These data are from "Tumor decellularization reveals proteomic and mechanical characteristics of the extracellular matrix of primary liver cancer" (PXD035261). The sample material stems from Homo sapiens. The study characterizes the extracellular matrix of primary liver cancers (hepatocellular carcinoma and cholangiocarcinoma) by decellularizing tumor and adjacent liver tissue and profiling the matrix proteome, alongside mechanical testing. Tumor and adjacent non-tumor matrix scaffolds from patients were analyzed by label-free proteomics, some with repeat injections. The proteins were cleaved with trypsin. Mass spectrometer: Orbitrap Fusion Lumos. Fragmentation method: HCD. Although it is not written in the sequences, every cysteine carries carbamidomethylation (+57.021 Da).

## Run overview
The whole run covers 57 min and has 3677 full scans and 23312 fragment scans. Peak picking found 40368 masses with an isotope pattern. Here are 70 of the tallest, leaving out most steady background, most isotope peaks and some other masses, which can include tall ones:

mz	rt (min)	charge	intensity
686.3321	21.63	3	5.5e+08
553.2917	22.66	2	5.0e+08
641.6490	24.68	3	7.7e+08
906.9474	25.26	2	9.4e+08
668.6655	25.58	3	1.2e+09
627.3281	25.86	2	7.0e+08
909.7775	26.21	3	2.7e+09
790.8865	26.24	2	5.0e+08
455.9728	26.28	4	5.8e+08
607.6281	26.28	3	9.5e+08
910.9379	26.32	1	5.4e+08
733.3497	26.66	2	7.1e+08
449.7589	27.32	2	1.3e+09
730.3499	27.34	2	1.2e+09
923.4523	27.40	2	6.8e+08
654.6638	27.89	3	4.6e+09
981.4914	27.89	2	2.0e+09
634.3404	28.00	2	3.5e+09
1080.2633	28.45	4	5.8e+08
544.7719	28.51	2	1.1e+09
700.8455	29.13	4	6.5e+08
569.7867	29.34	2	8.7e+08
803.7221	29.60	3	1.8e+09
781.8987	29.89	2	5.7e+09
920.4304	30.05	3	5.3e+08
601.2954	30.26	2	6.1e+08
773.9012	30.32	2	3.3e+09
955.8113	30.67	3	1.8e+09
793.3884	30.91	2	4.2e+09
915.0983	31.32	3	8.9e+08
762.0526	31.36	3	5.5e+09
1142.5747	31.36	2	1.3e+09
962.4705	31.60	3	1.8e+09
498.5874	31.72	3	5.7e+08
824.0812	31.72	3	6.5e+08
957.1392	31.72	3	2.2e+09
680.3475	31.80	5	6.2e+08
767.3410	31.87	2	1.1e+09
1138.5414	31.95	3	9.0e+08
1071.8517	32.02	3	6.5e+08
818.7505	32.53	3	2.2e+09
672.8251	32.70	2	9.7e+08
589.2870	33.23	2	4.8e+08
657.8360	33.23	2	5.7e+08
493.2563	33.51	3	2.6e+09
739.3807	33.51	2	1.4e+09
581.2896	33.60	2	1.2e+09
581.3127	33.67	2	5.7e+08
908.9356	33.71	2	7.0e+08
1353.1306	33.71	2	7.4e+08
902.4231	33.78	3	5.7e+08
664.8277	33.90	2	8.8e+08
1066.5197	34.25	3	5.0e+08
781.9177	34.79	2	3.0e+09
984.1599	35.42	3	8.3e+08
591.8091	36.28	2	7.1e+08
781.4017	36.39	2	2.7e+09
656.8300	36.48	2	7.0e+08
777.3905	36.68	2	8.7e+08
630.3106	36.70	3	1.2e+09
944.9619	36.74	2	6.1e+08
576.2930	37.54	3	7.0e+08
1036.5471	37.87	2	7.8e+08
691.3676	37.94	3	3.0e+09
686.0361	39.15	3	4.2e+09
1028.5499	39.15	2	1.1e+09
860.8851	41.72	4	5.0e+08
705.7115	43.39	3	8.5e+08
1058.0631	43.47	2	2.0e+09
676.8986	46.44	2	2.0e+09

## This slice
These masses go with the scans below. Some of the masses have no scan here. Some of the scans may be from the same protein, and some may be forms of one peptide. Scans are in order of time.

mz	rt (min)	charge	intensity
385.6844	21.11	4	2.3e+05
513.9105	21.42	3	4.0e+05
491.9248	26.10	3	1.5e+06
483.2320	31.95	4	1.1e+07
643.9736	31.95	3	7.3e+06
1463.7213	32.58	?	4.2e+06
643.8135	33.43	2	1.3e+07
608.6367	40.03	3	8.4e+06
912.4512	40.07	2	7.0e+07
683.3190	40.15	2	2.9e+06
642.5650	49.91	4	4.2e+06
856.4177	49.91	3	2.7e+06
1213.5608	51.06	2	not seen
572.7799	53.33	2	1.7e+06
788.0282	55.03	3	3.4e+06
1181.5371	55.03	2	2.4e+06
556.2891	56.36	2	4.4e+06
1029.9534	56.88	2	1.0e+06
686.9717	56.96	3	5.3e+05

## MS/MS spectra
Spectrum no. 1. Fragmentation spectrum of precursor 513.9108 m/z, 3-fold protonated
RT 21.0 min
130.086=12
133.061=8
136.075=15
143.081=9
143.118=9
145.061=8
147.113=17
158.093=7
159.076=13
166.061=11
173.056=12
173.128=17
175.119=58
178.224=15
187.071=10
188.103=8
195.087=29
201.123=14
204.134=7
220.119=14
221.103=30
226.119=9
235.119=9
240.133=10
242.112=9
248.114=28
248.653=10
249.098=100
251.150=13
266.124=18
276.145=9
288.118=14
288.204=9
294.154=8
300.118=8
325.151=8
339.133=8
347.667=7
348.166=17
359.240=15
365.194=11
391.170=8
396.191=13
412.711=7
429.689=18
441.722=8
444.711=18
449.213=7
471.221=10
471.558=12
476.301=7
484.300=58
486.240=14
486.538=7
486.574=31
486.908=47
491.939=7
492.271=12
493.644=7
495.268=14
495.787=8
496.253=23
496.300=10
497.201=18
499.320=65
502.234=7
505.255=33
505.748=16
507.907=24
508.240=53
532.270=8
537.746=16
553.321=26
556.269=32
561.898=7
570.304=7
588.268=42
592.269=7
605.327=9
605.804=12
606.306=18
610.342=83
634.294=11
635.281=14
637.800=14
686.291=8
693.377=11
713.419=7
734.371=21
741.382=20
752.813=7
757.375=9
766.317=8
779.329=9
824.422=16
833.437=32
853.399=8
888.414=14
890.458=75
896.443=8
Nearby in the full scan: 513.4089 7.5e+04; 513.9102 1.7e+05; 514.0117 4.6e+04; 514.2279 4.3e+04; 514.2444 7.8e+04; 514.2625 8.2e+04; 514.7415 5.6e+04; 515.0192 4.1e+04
Fragment ions: 158.09 = y1-NH3 | 175.12 = y1 | 248.11 = b2-H2O | 248.65 = y4 2+ | 249.10 = b2-NH3 | 266.12 = b2 | 288.12 = TGE internal | 288.20 = y2 | 348.17 = b3-NH3 | 359.24 = y3 | 365.19 = b3 | 412.71 = y8-CH4SO 2+ | 444.71 = y8 2+ | 449.21 = b4-NH3 | 471.22 = y13 3+ | 471.56 = y13 3+ M+1 | 496.30 = y4 | 505.26 = b5-H2O | 505.75 = y10-CH4SO 2+ | 507.91 = p-H2O 3+ | 508.24 = p-NH3 3+ | 537.75 = y10 2+ | 553.32 = y5 | 556.27 = y11-CH4SO 2+ | 588.27 = y11 2+ | 605.80 = y12-CH4SO 2+ | 606.31 = y12-CH4SO 2+ M+1 | 610.34 = y6 | 634.29 = b6-H2O | 635.28 = b6-NH3 | 637.80 = y12 2+ | 693.38 = y7-CH4SO | 757.38 = y7 | 766.32 = b7-NH3 | 824.42 = y8-CH4SO | 888.41 = y8
Candidate sequences:
  QHVTGEMM(+15.99)GGHAIR	moderate, 75%
  QHVTGEM(+15.99)MGGHAIR	very weak, 20%
These differ only in where the modification sits.
From: Cathepsin B (CTSB, P07858)

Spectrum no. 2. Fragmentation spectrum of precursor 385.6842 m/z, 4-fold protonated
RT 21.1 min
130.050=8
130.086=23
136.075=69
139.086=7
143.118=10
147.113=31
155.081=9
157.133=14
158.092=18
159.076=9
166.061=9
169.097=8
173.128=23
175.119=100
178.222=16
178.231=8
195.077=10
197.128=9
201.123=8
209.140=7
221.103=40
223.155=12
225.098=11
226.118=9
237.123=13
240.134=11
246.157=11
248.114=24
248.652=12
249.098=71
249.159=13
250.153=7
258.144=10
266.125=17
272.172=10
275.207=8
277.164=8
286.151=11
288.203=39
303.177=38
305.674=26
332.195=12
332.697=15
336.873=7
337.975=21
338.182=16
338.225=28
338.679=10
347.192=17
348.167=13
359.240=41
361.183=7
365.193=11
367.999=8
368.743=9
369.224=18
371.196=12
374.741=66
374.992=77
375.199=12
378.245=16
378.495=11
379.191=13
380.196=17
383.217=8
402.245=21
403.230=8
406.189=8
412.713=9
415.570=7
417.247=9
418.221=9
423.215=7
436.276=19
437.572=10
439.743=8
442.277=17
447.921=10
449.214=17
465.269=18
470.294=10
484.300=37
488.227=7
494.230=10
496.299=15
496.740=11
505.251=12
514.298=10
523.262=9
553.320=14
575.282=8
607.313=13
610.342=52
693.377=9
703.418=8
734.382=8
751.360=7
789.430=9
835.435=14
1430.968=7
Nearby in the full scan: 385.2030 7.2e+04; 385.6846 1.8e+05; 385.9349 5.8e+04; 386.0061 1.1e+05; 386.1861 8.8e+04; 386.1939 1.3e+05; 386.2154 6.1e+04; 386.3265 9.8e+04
Fragment ions: 158.09 = y1-NH3 | 175.12 = y1 | 240.13 = VTG-H2O internal | 248.11 = b2-H2O | 248.65 = y4 2+ | 249.10 = b2-NH3 | 258.14 = VTG internal | 266.13 = b2 | 277.16 = y5 2+ | 288.20 = y2 | 305.67 = y6 2+ | 338.18 = HVT internal | 348.17 = b3-NH3 | 359.24 = y3 | 365.19 = b3 | 371.20 = y7 2+ | 449.21 = b4-NH3 | 496.30 = y4 | 505.25 = b5-H2O | 523.26 = b5 | 553.32 = y5 | 610.34 = y6
Candidate sequences:
  QHVTGEM(+15.99)MGGHAIR	weak, 50%
  QHVTGEMM(+15.99)GGHAIR	weak, 45%
These differ only in where the modification sits.
From: Cathepsin B (CTSB, P07858)

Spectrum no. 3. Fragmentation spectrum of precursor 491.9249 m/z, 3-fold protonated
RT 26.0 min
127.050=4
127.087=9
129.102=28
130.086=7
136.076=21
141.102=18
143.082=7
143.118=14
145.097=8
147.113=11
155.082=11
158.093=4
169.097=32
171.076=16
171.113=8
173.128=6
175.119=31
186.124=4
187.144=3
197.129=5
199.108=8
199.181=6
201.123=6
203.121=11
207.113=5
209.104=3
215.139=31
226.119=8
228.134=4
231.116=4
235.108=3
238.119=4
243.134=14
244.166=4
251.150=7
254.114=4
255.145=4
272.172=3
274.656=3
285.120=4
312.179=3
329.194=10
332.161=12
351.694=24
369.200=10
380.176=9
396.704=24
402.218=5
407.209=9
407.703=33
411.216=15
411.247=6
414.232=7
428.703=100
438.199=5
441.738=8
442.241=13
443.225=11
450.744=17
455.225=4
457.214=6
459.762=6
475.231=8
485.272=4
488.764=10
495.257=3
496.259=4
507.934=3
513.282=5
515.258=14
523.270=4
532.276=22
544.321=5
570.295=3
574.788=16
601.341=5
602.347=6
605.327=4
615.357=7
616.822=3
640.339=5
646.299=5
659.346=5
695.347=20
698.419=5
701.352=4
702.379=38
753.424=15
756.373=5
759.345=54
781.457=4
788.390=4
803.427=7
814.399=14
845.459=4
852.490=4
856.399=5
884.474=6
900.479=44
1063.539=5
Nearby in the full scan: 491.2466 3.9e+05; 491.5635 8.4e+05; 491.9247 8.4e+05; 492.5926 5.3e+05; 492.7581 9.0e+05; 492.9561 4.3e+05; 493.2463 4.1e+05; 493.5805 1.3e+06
Fragment ions: 136.08 = imm. Y | 158.09 = y1-NH3 | 175.12 = y1 | 215.14 = a2 | 243.13 = b2 | 274.66 = y4 2+ | 312.18 = y2 | 332.16 = PAY internal | 351.69 = y6 2+ | 402.22 = y7 2+ | 411.22 = y11 3+ | 411.25 = y3 | 441.74 = y8-H2O 2+ | 450.74 = y8 2+ | 523.27 = y9-H2O 2+ | 532.28 = y9 2+ | 605.33 = y5 | 702.38 = y6 | 803.43 = y7 | 900.48 = y8
Candidate sequences:
  LEPAYPTPGHVHR	very strong, 99%
From: Laminin subunit alpha-5 (LAMA5, O15230)

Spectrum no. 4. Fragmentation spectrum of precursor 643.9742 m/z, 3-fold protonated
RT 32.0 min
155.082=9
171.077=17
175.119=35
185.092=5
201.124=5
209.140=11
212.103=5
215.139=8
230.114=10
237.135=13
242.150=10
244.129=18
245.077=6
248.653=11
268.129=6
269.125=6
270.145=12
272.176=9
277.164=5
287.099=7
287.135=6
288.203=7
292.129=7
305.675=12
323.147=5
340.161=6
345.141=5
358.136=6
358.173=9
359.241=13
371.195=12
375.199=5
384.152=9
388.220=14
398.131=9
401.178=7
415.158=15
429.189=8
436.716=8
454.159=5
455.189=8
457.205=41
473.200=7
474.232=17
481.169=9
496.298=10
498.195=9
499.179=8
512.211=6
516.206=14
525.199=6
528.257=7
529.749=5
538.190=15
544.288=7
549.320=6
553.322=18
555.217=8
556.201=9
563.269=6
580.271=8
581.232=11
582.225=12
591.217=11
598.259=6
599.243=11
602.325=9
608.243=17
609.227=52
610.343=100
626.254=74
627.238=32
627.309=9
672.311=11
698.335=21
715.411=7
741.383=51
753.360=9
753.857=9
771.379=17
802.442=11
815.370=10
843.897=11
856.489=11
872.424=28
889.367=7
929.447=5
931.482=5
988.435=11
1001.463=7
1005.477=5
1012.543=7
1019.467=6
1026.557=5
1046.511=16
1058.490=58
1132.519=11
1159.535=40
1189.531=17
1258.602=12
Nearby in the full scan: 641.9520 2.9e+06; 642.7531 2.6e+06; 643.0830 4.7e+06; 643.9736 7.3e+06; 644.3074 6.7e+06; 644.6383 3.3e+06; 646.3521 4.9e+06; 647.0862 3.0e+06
Fragment ions: 175.12 = y1 | 201.12 = VT internal | 209.14 = HV-CO internal | 237.14 = HV internal | 244.13 = b3 | 248.65 = y4 2+ | 277.16 = y5 2+ | 288.20 = y2 | 292.13 = YQ internal | 305.68 = y6 2+ | 323.15 = GGHA internal | 359.24 = y3 | 371.20 = y7 2+ | 429.19 = YQH internal | 436.72 = b8 2+ | 496.30 = y4 | 528.26 = VYQH internal | 529.75 = b10 2+ | 553.32 = y5 | 580.27 = y11 2+ | 610.34 = y6 | 672.31 = b6 | 698.34 = y13 2+ | 741.38 = y7 | 753.86 = y14-NH3 2+ | 771.38 = b7 | 843.90 = y15 2+ | 872.42 = b8 | 929.45 = b9 | 1001.46 = y9 | 1058.49 = b10 | 1159.54 = y11 | 1189.53 = b11 | 1258.60 = y12
Candidate sequences:
  SGVYQHVTGEMMGGHAIR	very strong, 99%
From: Cathepsin B (CTSB, P07858)
Likely interfering peptide: ELDESLQVAER/2 at m/z 644.82, with 375.20 = y3 | 602.33 = y5 | 715.41 = y6 | 802.44 = y7 | 931.48 = y8 | 1046.51 = y9

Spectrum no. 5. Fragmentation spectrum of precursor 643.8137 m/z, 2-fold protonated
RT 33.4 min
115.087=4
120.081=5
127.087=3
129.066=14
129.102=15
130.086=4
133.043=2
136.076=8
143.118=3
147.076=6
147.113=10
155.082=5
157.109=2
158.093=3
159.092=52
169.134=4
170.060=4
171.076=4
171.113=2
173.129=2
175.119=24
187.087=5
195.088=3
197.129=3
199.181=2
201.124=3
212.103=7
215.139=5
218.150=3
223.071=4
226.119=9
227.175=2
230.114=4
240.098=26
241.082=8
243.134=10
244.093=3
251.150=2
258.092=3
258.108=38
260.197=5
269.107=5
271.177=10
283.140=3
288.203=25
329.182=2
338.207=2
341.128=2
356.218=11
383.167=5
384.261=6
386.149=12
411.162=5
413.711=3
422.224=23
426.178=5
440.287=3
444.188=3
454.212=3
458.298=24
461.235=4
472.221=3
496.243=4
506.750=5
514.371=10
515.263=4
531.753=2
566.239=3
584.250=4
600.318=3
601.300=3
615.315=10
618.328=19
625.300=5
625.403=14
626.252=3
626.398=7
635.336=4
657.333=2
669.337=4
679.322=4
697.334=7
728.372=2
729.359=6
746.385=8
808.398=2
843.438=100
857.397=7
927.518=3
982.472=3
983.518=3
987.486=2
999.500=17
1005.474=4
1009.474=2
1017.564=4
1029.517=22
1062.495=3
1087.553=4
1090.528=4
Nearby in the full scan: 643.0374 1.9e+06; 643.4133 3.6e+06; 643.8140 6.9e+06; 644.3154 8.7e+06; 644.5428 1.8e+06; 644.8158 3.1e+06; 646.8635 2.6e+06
Fragment ions: 129.10 = y1-H2O | 130.09 = y1-NH3 | 133.04 = imm. C(cam) | 147.11 = y1 | 159.09 = imm. W | 197.13 = TI-H2O internal | 215.14 = TI internal | 226.12 = PQ internal | 230.11 = a2 | 240.10 = b2-H2O | 241.08 = b2-NH3 | 258.09 = CP internal | 258.11 = b2 | 260.20 = y2 | 386.15 = PQC internal | 413.71 = y7-NH3 2+ | 422.22 = y7 2+ | 426.18 = b3-H2O | 440.29 = y4-H2O | 444.19 = b3 | 458.30 = y4 | 472.22 = CPTI internal | 506.75 = y8-NH3 2+ | 515.26 = y8 2+ | 584.25 = PQCPT internal | 600.32 = y5-H2O | 601.30 = y5-NH3 | 618.33 = y5 | 697.33 = PQCPTI internal | 728.37 = y6-H2O | 729.36 = y6-NH3 | 746.39 = y6 | 843.44 = y7 | 1029.52 = y8
Candidate sequences:
  EQWPQCPTIK	very strong, 99%
From: Cathepsin B (CTSB, P07858)

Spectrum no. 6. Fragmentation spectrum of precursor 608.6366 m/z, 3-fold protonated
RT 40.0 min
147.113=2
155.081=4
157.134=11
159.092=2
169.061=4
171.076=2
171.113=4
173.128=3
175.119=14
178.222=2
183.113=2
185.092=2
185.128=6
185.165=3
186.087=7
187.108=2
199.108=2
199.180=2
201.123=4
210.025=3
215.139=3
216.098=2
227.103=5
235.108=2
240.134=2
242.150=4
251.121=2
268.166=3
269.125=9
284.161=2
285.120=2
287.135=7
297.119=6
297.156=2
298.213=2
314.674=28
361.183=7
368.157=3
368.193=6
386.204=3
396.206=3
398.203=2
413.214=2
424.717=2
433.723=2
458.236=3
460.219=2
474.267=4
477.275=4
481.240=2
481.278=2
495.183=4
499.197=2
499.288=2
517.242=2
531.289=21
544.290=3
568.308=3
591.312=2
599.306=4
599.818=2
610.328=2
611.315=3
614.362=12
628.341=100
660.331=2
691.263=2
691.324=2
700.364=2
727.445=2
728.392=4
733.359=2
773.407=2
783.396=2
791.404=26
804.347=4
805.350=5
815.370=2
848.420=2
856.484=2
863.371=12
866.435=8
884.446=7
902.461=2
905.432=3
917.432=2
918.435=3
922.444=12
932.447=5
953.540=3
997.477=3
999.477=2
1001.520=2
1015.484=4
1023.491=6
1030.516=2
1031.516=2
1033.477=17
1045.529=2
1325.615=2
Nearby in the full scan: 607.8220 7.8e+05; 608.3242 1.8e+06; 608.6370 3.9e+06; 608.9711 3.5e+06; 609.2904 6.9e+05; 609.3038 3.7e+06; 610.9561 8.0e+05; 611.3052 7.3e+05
Fragment ions: 155.08 = PG internal | 157.13 = IA-CO internal | 169.06 = b2-NH3 | 171.11 = GI internal | 173.13 = TV-CO internal | 175.12 = y1 | 183.11 = TV-H2O internal | 185.13 = IA internal | 186.09 = b2 | 201.12 = TV internal | 216.10 = NT internal | 242.15 = GIA internal | 268.17 = PGI internal | 269.13 = b3-H2O | 287.14 = b3 | 314.67 = y6 2+ | 361.18 = y3 | 368.19 = b4-H2O | 386.20 = b4 | 396.21 = y7 2+ | 474.27 = y4 | 481.28 = b5-H2O | 499.29 = b5 | 531.29 = y5 | 568.31 = b6-H2O | 610.33 = y6-H2O | 611.32 = y6-NH3 | 628.34 = y6 | 700.36 = b8 | 783.40 = b9-H2O | 791.40 = y7 | 884.45 = b10-H2O | 902.46 = b10 | 922.44 = y8 | 1015.48 = b11-H2O | 1023.49 = y9 | 1325.62 = y13
Candidate sequences:
  ANTVLSGGTTMYPGIADR	very strong, 99%
From: Actin, cytoplasmic 2 (ACTG1, P63261) (or a close relative)

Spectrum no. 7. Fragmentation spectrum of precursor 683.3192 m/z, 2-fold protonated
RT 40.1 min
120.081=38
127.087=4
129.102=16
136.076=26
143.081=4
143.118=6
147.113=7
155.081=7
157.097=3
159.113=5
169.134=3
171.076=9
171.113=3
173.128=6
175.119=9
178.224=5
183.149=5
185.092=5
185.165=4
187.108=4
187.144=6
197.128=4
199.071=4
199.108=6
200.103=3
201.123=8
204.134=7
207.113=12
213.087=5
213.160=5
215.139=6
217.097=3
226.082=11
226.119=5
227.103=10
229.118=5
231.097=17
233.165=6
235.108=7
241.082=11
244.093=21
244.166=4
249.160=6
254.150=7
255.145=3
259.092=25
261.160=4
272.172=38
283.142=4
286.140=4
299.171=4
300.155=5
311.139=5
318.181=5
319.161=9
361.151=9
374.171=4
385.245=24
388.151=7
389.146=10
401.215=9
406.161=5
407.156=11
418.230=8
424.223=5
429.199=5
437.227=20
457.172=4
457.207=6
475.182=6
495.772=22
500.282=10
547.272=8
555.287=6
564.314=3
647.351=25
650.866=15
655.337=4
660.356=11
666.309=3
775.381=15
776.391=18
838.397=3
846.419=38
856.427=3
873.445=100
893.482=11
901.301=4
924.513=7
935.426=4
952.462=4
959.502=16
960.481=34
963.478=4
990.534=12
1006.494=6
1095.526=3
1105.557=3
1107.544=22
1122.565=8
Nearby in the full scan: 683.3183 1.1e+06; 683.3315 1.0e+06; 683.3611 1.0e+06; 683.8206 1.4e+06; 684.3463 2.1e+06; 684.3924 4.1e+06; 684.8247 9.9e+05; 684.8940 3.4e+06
Fragment ions: 120.08 = imm. F | 175.12 = y1 | 231.10 = a2 | 241.08 = b2-H2O | 255.15 = y2-NH3 | 259.09 = b2 | 272.17 = y2 | 374.17 = PEF internal | 388.15 = b3-H2O | 401.22 = y3 | 406.16 = b3 | 437.23 = y7 2+ | 475.18 = b4-H2O | 500.28 = y4 | 647.35 = y5 | 776.39 = y6 | 856.43 = y7-NH3 | 873.45 = y7 | 960.48 = y8 | 1107.54 = y9
Candidate sequences:
  EEFSPEFVEPR	very strong, 99%
From: Laminin subunit alpha-5 (LAMA5, O15230)

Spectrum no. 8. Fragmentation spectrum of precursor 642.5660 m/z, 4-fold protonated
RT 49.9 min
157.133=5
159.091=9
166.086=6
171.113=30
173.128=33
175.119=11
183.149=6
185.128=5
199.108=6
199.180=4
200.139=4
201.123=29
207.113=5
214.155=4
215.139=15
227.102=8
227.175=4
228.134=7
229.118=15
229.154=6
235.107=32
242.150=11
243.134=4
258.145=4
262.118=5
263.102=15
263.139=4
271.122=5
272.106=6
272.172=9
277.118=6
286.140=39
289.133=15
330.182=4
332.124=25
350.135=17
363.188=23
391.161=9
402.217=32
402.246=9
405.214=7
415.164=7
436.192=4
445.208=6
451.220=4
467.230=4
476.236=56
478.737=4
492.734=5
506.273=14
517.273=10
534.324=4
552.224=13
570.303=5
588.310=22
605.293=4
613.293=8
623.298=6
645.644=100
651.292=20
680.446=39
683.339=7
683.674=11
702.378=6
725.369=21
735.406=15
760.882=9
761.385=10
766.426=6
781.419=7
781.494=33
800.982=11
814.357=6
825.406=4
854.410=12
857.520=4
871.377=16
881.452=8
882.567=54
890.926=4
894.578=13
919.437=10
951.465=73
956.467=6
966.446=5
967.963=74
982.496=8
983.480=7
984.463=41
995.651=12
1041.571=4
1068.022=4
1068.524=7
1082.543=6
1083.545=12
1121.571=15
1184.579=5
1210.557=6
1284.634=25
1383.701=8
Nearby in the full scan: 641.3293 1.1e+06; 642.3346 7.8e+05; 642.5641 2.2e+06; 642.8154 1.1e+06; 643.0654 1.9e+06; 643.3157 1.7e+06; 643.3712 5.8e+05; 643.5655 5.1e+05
Fragment ions: 171.11 = b2 | 173.13 = SL-CO internal | 175.12 = y1 | 199.11 = PE-CO internal | 200.14 = NL-CO internal | 201.12 = SL internal | 207.11 = FS-CO internal | 227.10 = PE internal | 228.13 = NL internal | 229.12 = LD internal | 235.11 = FS internal | 258.15 = a3 | 263.10 = DF internal | 263.14 = VY internal | 286.14 = b3 | 332.12 = DFS-H2O internal | 350.14 = DFS internal | 363.19 = y6 2+ | 402.25 = y3 | 415.16 = PGME internal | 467.23 = y8-H2O 2+ | 476.24 = y8 2+ | 517.27 = y4 | 552.22 = PGMEH internal | 570.30 = y5-H2O | 588.31 = y5 | 613.29 = y16 3+ | 645.64 = y17 3+ | 651.29 = PGMEHV internal | 683.34 = y18 3+ | 683.67 = y18 3+ M+1 | 725.37 = y6 | 760.88 = y13 2+ | 761.39 = y13 2+ M+1 | 825.41 = y14 2+ | 854.41 = y7 | 890.93 = y15 2+ | 919.44 = y16 2+ | 951.47 = y8 | 967.96 = y17 2+ | 1068.02 = y19 2+ | 1068.52 = y19 2+ M+1 | 1121.57 = y10 | 1284.63 = y11 | 1383.70 = y12
Candidate sequences:
  GLDFSLPGMEHVYGIPEHADNLR	very strong, 99%
From: Neutral alpha-glucosidase AB (GANAB, Q14697)

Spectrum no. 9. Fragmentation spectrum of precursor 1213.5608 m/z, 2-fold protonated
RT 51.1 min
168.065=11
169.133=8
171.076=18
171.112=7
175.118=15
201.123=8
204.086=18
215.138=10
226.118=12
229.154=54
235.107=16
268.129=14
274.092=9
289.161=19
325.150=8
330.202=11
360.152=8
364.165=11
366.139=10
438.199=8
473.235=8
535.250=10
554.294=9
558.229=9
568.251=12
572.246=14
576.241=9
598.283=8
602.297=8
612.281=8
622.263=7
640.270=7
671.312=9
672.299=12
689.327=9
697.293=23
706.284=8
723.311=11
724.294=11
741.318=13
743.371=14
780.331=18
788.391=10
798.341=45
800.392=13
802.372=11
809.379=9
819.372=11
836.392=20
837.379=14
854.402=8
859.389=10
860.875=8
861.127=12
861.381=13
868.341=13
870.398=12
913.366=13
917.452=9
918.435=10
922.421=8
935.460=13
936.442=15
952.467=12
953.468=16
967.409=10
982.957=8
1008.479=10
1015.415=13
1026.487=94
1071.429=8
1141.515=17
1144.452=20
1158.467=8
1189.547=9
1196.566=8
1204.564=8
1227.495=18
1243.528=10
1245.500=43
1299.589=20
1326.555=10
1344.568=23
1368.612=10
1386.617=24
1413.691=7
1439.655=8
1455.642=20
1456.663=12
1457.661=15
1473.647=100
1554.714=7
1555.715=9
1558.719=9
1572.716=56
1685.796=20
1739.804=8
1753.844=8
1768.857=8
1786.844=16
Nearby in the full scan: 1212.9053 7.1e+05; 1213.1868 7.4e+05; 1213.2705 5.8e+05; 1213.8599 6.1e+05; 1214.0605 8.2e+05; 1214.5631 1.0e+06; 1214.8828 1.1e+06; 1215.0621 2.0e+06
Fragment ions: 215.14 = TL internal | 229.15 = y2 | 235.11 = b2 | 330.20 = y3 | 360.15 = SGNT internal | 364.17 = b3-H2O | 568.25 = PEGHF internal | 622.26 = b6-H2O | 640.27 = b6 | 697.29 = PEGHFE internal | 723.31 = b7-H2O | 724.29 = b7-NH3 | 741.32 = b7 | 743.37 = y6 | 800.39 = y7 | 836.39 = b8-H2O | 837.38 = b8-NH3 | 854.40 = b8 | 935.46 = b9-H2O | 936.44 = b9-NH3 | 953.47 = b9 | 1008.48 = y9-H2O | 1026.49 = y9 | 1141.52 = y10 | 1196.57 = b12-H2O | 1204.56 = p-H2O 2+ | 1299.59 = y12 | 1368.61 = y13-H2O | 1386.62 = y13 | 1455.64 = y14-H2O | 1473.65 = y14 | 1554.71 = y15-H2O | 1555.72 = y15-H2O M+1 | 1572.72 = y15 | 1685.80 = y16 | 1786.84 = y17
Candidate sequences:
  FSFSGNTLVSSSADPEGHFETPI	very strong, 99%
From: Neutral alpha-glucosidase AB (GANAB, Q14697)

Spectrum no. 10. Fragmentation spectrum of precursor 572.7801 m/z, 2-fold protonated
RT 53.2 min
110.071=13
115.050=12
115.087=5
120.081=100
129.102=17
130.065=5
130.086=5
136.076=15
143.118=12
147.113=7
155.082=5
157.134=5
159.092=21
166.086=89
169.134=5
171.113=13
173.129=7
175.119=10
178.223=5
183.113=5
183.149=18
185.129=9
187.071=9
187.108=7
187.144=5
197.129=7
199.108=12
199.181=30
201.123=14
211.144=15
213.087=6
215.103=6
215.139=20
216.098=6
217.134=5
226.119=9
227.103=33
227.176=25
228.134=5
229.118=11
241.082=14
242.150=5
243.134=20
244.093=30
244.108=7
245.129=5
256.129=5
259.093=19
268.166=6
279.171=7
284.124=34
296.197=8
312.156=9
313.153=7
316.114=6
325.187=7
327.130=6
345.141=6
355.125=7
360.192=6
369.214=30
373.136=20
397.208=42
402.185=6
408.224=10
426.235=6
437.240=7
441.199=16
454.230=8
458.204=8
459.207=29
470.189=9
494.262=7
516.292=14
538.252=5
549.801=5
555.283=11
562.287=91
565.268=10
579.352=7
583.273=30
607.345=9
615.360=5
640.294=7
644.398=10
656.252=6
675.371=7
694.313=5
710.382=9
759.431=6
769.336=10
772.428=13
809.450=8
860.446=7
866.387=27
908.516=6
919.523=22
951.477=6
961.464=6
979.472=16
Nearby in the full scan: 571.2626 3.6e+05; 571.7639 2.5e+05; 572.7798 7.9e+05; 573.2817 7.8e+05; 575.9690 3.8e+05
Fragment ions: 115.05 = b2 | 120.08 = imm. F | 166.09 = y1 | 216.10 = a3 | 244.09 = b3 | 279.17 = y2 | 284.12 = PEG internal | 316.11 = GEE internal | 345.14 = a4 | 355.13 = b4-H2O | 373.14 = b4 | 397.21 = LPEG internal | 437.24 = EPLP internal | 470.19 = b5 | 494.26 = PLPEG internal | 562.29 = y5 | 565.27 = b6-H2O | 583.27 = b6 | 607.35 = PLPEGL internal | 675.37 = y6 | 772.43 = y7 | 866.39 = b9 | 951.48 = a10 | 961.46 = b10-H2O | 979.47 = b10
Candidate sequences:
  GGEEPLPEGLF	very strong, 99%
From: Citrate synthase, mitochondrial (CS, O75390)

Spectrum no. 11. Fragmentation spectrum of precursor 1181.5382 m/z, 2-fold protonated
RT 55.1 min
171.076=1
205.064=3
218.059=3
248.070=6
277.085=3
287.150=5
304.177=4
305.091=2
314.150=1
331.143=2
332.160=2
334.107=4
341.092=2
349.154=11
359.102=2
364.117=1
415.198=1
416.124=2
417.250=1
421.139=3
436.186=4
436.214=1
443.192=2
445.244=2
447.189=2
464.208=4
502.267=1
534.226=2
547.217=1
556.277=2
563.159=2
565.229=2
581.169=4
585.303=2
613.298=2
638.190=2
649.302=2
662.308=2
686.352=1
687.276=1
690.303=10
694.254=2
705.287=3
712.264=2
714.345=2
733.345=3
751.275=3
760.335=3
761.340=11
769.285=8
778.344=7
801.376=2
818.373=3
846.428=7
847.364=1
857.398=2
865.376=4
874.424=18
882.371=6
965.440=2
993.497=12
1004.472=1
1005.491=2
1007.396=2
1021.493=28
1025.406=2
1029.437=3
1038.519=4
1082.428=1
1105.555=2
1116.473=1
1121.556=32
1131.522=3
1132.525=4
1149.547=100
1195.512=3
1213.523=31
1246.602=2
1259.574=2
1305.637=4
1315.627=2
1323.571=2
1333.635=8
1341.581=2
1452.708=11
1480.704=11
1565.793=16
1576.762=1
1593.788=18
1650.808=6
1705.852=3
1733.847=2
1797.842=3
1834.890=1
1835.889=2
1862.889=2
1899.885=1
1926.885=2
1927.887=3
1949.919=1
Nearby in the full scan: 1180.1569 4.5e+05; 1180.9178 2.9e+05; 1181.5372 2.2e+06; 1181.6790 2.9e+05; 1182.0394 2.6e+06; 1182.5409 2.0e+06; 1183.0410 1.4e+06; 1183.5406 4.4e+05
Fragment ions: 205.06 = GM(+15.99) internal | 218.06 = CG internal | 248.07 = SC internal | 277.09 = M(+15.99)E internal | 287.15 = b2-NH3 | 304.18 = b2 | 305.09 = SCG internal | 314.15 = PSF-H2O internal | 331.14 = y3-H2O | 332.16 = PSF internal | 334.11 = GM(+15.99)E internal | 349.15 = y3 | 364.12 = M(+15.99)ES internal | 421.14 = GM(+15.99)ES internal | 436.19 = y4 | 436.21 = a3 | 445.24 = PSFL internal | 447.19 = LGM(+15.99)E internal | 464.21 = b3 | 502.27 = PSFLG internal | 547.22 = y5-H2O | 565.23 = y5 | 649.30 = PSFLGM(+15.99) internal | 662.31 = a5 | 686.35 = PEALFQ internal | 690.30 = b5 | 694.25 = y6-H2O | 705.29 = y7-CH4SO | 712.26 = y6 | 733.35 = a6 | 751.28 = y7-H2O | 761.34 = b6 | 769.29 = y7 | 818.37 = y8-CH4SO | 846.43 = a7 | 857.40 = b7-NH3 | 874.42 = b7 | 882.37 = y8 | 965.44 = y9-CH4SO | 993.50 = a8 | 1004.47 = b8-NH3 | 1021.49 = b8 | 1029.44 = y9 | 1116.47 = y10 | 1121.56 = a9 | 1132.53 = b9-NH3 | 1149.55 = b9 | 1195.51 = y11-H2O | 1213.52 = y11 | 1246.60 = b10 | 1305.64 = a11 | 1315.63 = b11-H2O | 1323.57 = y12-H2O | 1333.64 = b11 | 1341.58 = y12 | 1452.71 = a12 | 1480.70 = b12 | 1565.79 = a13 | 1576.76 = b13-NH3 | 1593.79 = b13 | 1650.81 = b14 | 1733.85 = b15-CH4SO | 1797.84 = b15 | 1862.89 = b16-CH4SO | 1926.89 = b16 | 1927.89 = b16 M+1 | 1949.92 = b17-CH4SO
Candidate sequences:
  FRCPEALFQPSFLGM(+15.99)ESCGI	very strong, 99%
From: Actin, cytoplasmic 2 (ACTG1, P63261) (or a close relative)

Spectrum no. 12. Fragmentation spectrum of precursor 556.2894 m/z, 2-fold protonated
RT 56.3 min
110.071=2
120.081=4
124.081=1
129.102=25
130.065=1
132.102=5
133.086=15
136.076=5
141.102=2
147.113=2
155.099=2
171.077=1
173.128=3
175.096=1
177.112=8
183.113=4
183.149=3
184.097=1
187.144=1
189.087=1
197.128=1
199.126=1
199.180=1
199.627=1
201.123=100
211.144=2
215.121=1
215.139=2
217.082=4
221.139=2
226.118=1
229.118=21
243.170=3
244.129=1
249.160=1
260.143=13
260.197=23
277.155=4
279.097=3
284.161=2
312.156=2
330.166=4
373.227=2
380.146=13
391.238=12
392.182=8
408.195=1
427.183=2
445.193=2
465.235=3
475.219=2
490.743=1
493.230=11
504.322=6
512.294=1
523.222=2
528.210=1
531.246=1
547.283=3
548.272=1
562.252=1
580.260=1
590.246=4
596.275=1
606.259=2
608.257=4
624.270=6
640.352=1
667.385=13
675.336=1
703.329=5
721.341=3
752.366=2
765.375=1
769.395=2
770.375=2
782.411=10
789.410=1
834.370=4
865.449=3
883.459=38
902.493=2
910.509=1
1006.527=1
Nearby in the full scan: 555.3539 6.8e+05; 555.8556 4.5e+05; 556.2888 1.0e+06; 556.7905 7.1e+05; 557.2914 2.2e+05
Fragment ions: 132.10 = y1 | 136.08 = imm. Y | 187.14 = LT-CO internal | 189.09 = TD-CO internal | 197.13 = LT-H2O internal | 201.12 = a2 | 215.14 = LT internal | 217.08 = TD internal | 229.12 = b2 | 243.17 = y2-NH3 | 249.16 = YL-CO internal | 260.14 = MK internal | 260.20 = y2 | 277.16 = YL internal | 279.10 = DY internal | 312.16 = b3-H2O | 330.17 = b3 | 373.23 = y3-H2O | 380.15 = TDY internal | 391.24 = y3 | 392.18 = DYL internal | 408.20 = YLM internal | 427.18 = b4-H2O | 445.19 = b4 | 490.74 = b8 2+ | 493.23 = LTDY internal | 504.32 = y4 | 523.22 = DYLM internal | 547.28 = p-H2O 2+ | 580.26 = a5 | 590.25 = b5-H2O | 608.26 = b5 | 667.39 = y5 | 703.33 = b6-H2O | 721.34 = b6 | 782.41 = y6 | 834.37 = b7-H2O | 865.45 = y7-H2O | 883.46 = y7
Candidate sequences:
  DLTDYLMKI	very strong, 99%
From: Actin, cytoplasmic 2 (ACTG1, P63261) (or a close relative)

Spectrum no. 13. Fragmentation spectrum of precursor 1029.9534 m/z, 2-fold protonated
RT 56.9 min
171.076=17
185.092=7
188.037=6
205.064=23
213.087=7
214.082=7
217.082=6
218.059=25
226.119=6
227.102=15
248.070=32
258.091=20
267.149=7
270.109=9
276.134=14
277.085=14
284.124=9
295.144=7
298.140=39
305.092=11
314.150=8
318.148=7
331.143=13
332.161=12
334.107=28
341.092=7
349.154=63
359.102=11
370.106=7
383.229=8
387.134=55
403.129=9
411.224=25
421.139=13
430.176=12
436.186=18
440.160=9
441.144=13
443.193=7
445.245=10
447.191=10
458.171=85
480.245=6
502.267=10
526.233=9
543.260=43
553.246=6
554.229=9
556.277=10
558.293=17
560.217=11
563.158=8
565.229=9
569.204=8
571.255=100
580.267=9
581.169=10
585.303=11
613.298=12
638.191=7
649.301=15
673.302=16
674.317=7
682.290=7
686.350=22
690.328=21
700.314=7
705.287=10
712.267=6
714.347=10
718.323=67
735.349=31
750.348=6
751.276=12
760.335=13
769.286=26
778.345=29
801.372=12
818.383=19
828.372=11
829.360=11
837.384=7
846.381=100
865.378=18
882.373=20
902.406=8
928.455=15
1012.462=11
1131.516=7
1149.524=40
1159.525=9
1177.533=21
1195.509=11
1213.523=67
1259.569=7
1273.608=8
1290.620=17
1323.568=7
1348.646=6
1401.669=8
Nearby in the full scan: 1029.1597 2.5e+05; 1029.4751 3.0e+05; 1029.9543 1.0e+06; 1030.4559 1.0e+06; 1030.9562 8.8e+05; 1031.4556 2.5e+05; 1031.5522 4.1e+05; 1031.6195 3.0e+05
Against scan 11, the neutral mass is about 303.17 Da lighter. Shared peaks include that scan's y3, y4, y5, y6, y7, y8 and y11. Shifted by that mass: scan 11's b5 to 387.13 (b3 here), b6 to 458.17 (b4 here), b7 to 571.26 (b5 here), b8 to 718.32 (b6 here), b9 to 846.38 (b7 here).
Fragment ions: 185.09 = PS internal | 205.06 = GM(+15.99) internal | 217.08 = ES internal | 218.06 = CG internal | 226.12 = QP internal | 227.10 = PE internal | 248.07 = SC internal | 258.09 = b2 | 276.13 = FQ internal | 277.09 = M(+15.99)E internal | 298.14 = PEA internal | 305.09 = SCG internal | 314.15 = PSF-H2O internal | 318.15 = LGM(+15.99) internal | 331.14 = y3-H2O | 332.16 = PSF internal | 334.11 = GM(+15.99)E internal | 349.15 = y3 | 387.13 = b3 | 411.22 = PEAL internal | 421.14 = GM(+15.99)ES internal | 430.18 = a4 | 436.19 = y4 | 440.16 = b4-H2O | 445.25 = PSFL internal | 447.19 = LGM(+15.99)E internal | 458.17 = b4 | 502.27 = PSFLG internal | 543.26 = a5 | 553.25 = b5-H2O | 558.29 = PEALF internal | 565.23 = y5 | 571.26 = b5 | 649.30 = PSFLGM(+15.99) internal | 686.35 = PEALFQ internal | 690.33 = a6 | 700.31 = b6-H2O | 705.29 = y7-CH4SO | 712.27 = y6 | 718.32 = b6 | 751.28 = y7-H2O | 769.29 = y7 | 818.38 = a7 | 828.37 = b7-H2O | 829.36 = b7-NH3 | 846.38 = b7 | 882.37 = y8 | 1012.46 = b9-H2O | 1149.52 = y11-CH4SO | 1159.53 = b10-H2O | 1177.53 = b10 | 1195.51 = y11-H2O | 1213.52 = y11 | 1290.62 = b11 | 1323.57 = y12-H2O
Candidate sequences:
  CPEALFQPSFLGM(+15.99)ESCGI	very strong, 99%
From: Actin, cytoplasmic 2 (ACTG1, P63261) (or a close relative)

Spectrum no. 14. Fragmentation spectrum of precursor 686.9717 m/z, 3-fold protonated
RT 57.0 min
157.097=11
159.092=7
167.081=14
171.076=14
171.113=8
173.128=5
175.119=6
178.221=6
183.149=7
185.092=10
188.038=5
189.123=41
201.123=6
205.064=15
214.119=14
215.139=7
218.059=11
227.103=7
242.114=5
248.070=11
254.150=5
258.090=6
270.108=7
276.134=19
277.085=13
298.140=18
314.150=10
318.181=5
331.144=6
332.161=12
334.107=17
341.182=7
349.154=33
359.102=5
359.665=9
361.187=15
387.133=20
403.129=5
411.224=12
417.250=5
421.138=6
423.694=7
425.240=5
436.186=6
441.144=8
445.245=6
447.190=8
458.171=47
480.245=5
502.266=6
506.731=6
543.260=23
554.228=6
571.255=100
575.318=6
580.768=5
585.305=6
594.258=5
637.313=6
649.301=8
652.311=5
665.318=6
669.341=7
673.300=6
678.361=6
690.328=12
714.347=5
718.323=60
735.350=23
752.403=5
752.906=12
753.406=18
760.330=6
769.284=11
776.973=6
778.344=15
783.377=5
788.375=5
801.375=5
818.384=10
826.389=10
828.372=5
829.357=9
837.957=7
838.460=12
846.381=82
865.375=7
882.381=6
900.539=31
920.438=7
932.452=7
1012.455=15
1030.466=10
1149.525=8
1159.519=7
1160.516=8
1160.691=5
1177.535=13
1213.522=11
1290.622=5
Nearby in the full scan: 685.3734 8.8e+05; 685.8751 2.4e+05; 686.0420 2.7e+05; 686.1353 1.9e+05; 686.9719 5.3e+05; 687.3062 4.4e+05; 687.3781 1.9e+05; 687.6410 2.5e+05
The same neutral mass as scan 13, at another charge and at about the same time. Shared peaks include that scan's b6, b7, b10, b11, y3, y4, y7 and y11.
Fragment ions: 157.10 = PS-CO internal | 167.08 = PS-H2O internal | 171.11 = y2-H2O | 185.09 = PS internal | 189.12 = y2 | 205.06 = GM(+15.99) internal | 218.06 = CG internal | 227.10 = PE internal | 248.07 = SC internal | 258.09 = b2 | 276.13 = FQ internal | 277.09 = M(+15.99)E internal | 298.14 = PEA internal | 314.15 = PSF-H2O internal | 318.18 = FLG internal | 331.14 = y3-H2O | 332.16 = PSF internal | 334.11 = GM(+15.99)E internal | 349.15 = y3 | 387.13 = b3 | 411.22 = PEAL internal | 421.14 = GM(+15.99)ES internal | 436.19 = y4 | 445.25 = PSFL internal | 447.19 = LGM(+15.99)E internal | 458.17 = b4 | 502.27 = PSFLG internal | 543.26 = a5 | 571.26 = b5 | 649.30 = PSFLGM(+15.99) internal | 690.33 = a6 | 718.32 = b6 | 769.28 = y7 | 818.38 = a7 | 828.37 = b7-H2O | 829.36 = b7-NH3 | 846.38 = b7 | 1012.46 = b9-H2O | 1030.47 = b9 | 1149.53 = y11-CH4SO | 1159.52 = b10-H2O | 1160.52 = b10-NH3 | 1177.54 = b10 | 1213.52 = y11 | 1290.62 = b11
Candidate sequences:
  CPEALFQPSFLGM(+15.99)ESCGI	very strong, 99%
From: Actin, cytoplasmic 2 (ACTG1, P63261) (or a close relative)

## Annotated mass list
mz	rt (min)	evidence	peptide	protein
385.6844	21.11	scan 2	QHVTGEM(+15.99)MGGHAIR (site uncertain)	CTSB
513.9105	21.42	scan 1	QHVTGEMM(+15.99)GGHAIR (site uncertain)	CTSB
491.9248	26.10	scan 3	LEPAYPTPGHVHR	LAMA5
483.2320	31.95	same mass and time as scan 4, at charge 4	SGVYQHVTGEMMGGHAIR	CTSB
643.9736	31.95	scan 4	SGVYQHVTGEMMGGHAIR	CTSB
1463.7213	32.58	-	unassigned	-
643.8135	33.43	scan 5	EQWPQCPTIK	CTSB
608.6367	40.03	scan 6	ANTVLSGGTTMYPGIADR	ACTG1 (or a close relative)
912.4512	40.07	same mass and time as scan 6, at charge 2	ANTVLSGGTTMYPGIADR	ACTG1 (or a close relative)
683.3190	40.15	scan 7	EEFSPEFVEPR	LAMA5
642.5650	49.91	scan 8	GLDFSLPGMEHVYGIPEHADNLR	GANAB
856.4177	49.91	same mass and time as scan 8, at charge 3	GLDFSLPGMEHVYGIPEHADNLR	GANAB
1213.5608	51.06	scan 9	FSFSGNTLVSSSADPEGHFETPI	GANAB
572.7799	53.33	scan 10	GGEEPLPEGLF	CS
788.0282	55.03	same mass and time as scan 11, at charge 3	FRCPEALFQPSFLGM(+15.99)ESCGI	ACTG1 (or a close relative)
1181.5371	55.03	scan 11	FRCPEALFQPSFLGM(+15.99)ESCGI	ACTG1 (or a close relative)
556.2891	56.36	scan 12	DLTDYLMKI	ACTG1 (or a close relative)
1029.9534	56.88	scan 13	CPEALFQPSFLGM(+15.99)ESCGI	ACTG1 (or a close relative)
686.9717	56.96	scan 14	CPEALFQPSFLGM(+15.99)ESCGI	ACTG1 (or a close relative)

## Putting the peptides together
- Scans 1, 2, 4 and 5: 3 peptides of Cathepsin B (CTSB, P07858). These scans cover residues 88-97 and 264-281 of its 339 residues.
- Scans 3 and 7: 2 peptides of Laminin subunit alpha-5 (LAMA5, O15230). These scans cover residues 1193-1203 and 1747-1759 of its 3695 residues.
- Scans 6, 11, 12, 13 and 14: 4 peptides of Actin, cytoplasmic 2 (ACTG1, P63261). These scans cover residues 184-192, 255-274 and 295-312 of its 375 residues. Each could also come from a close relative.
- Scans 8 and 9: 2 peptides of Neutral alpha-glucosidase AB (GANAB, Q14697). These scans cover residues 245-267 and 865-887 of its 944 residues.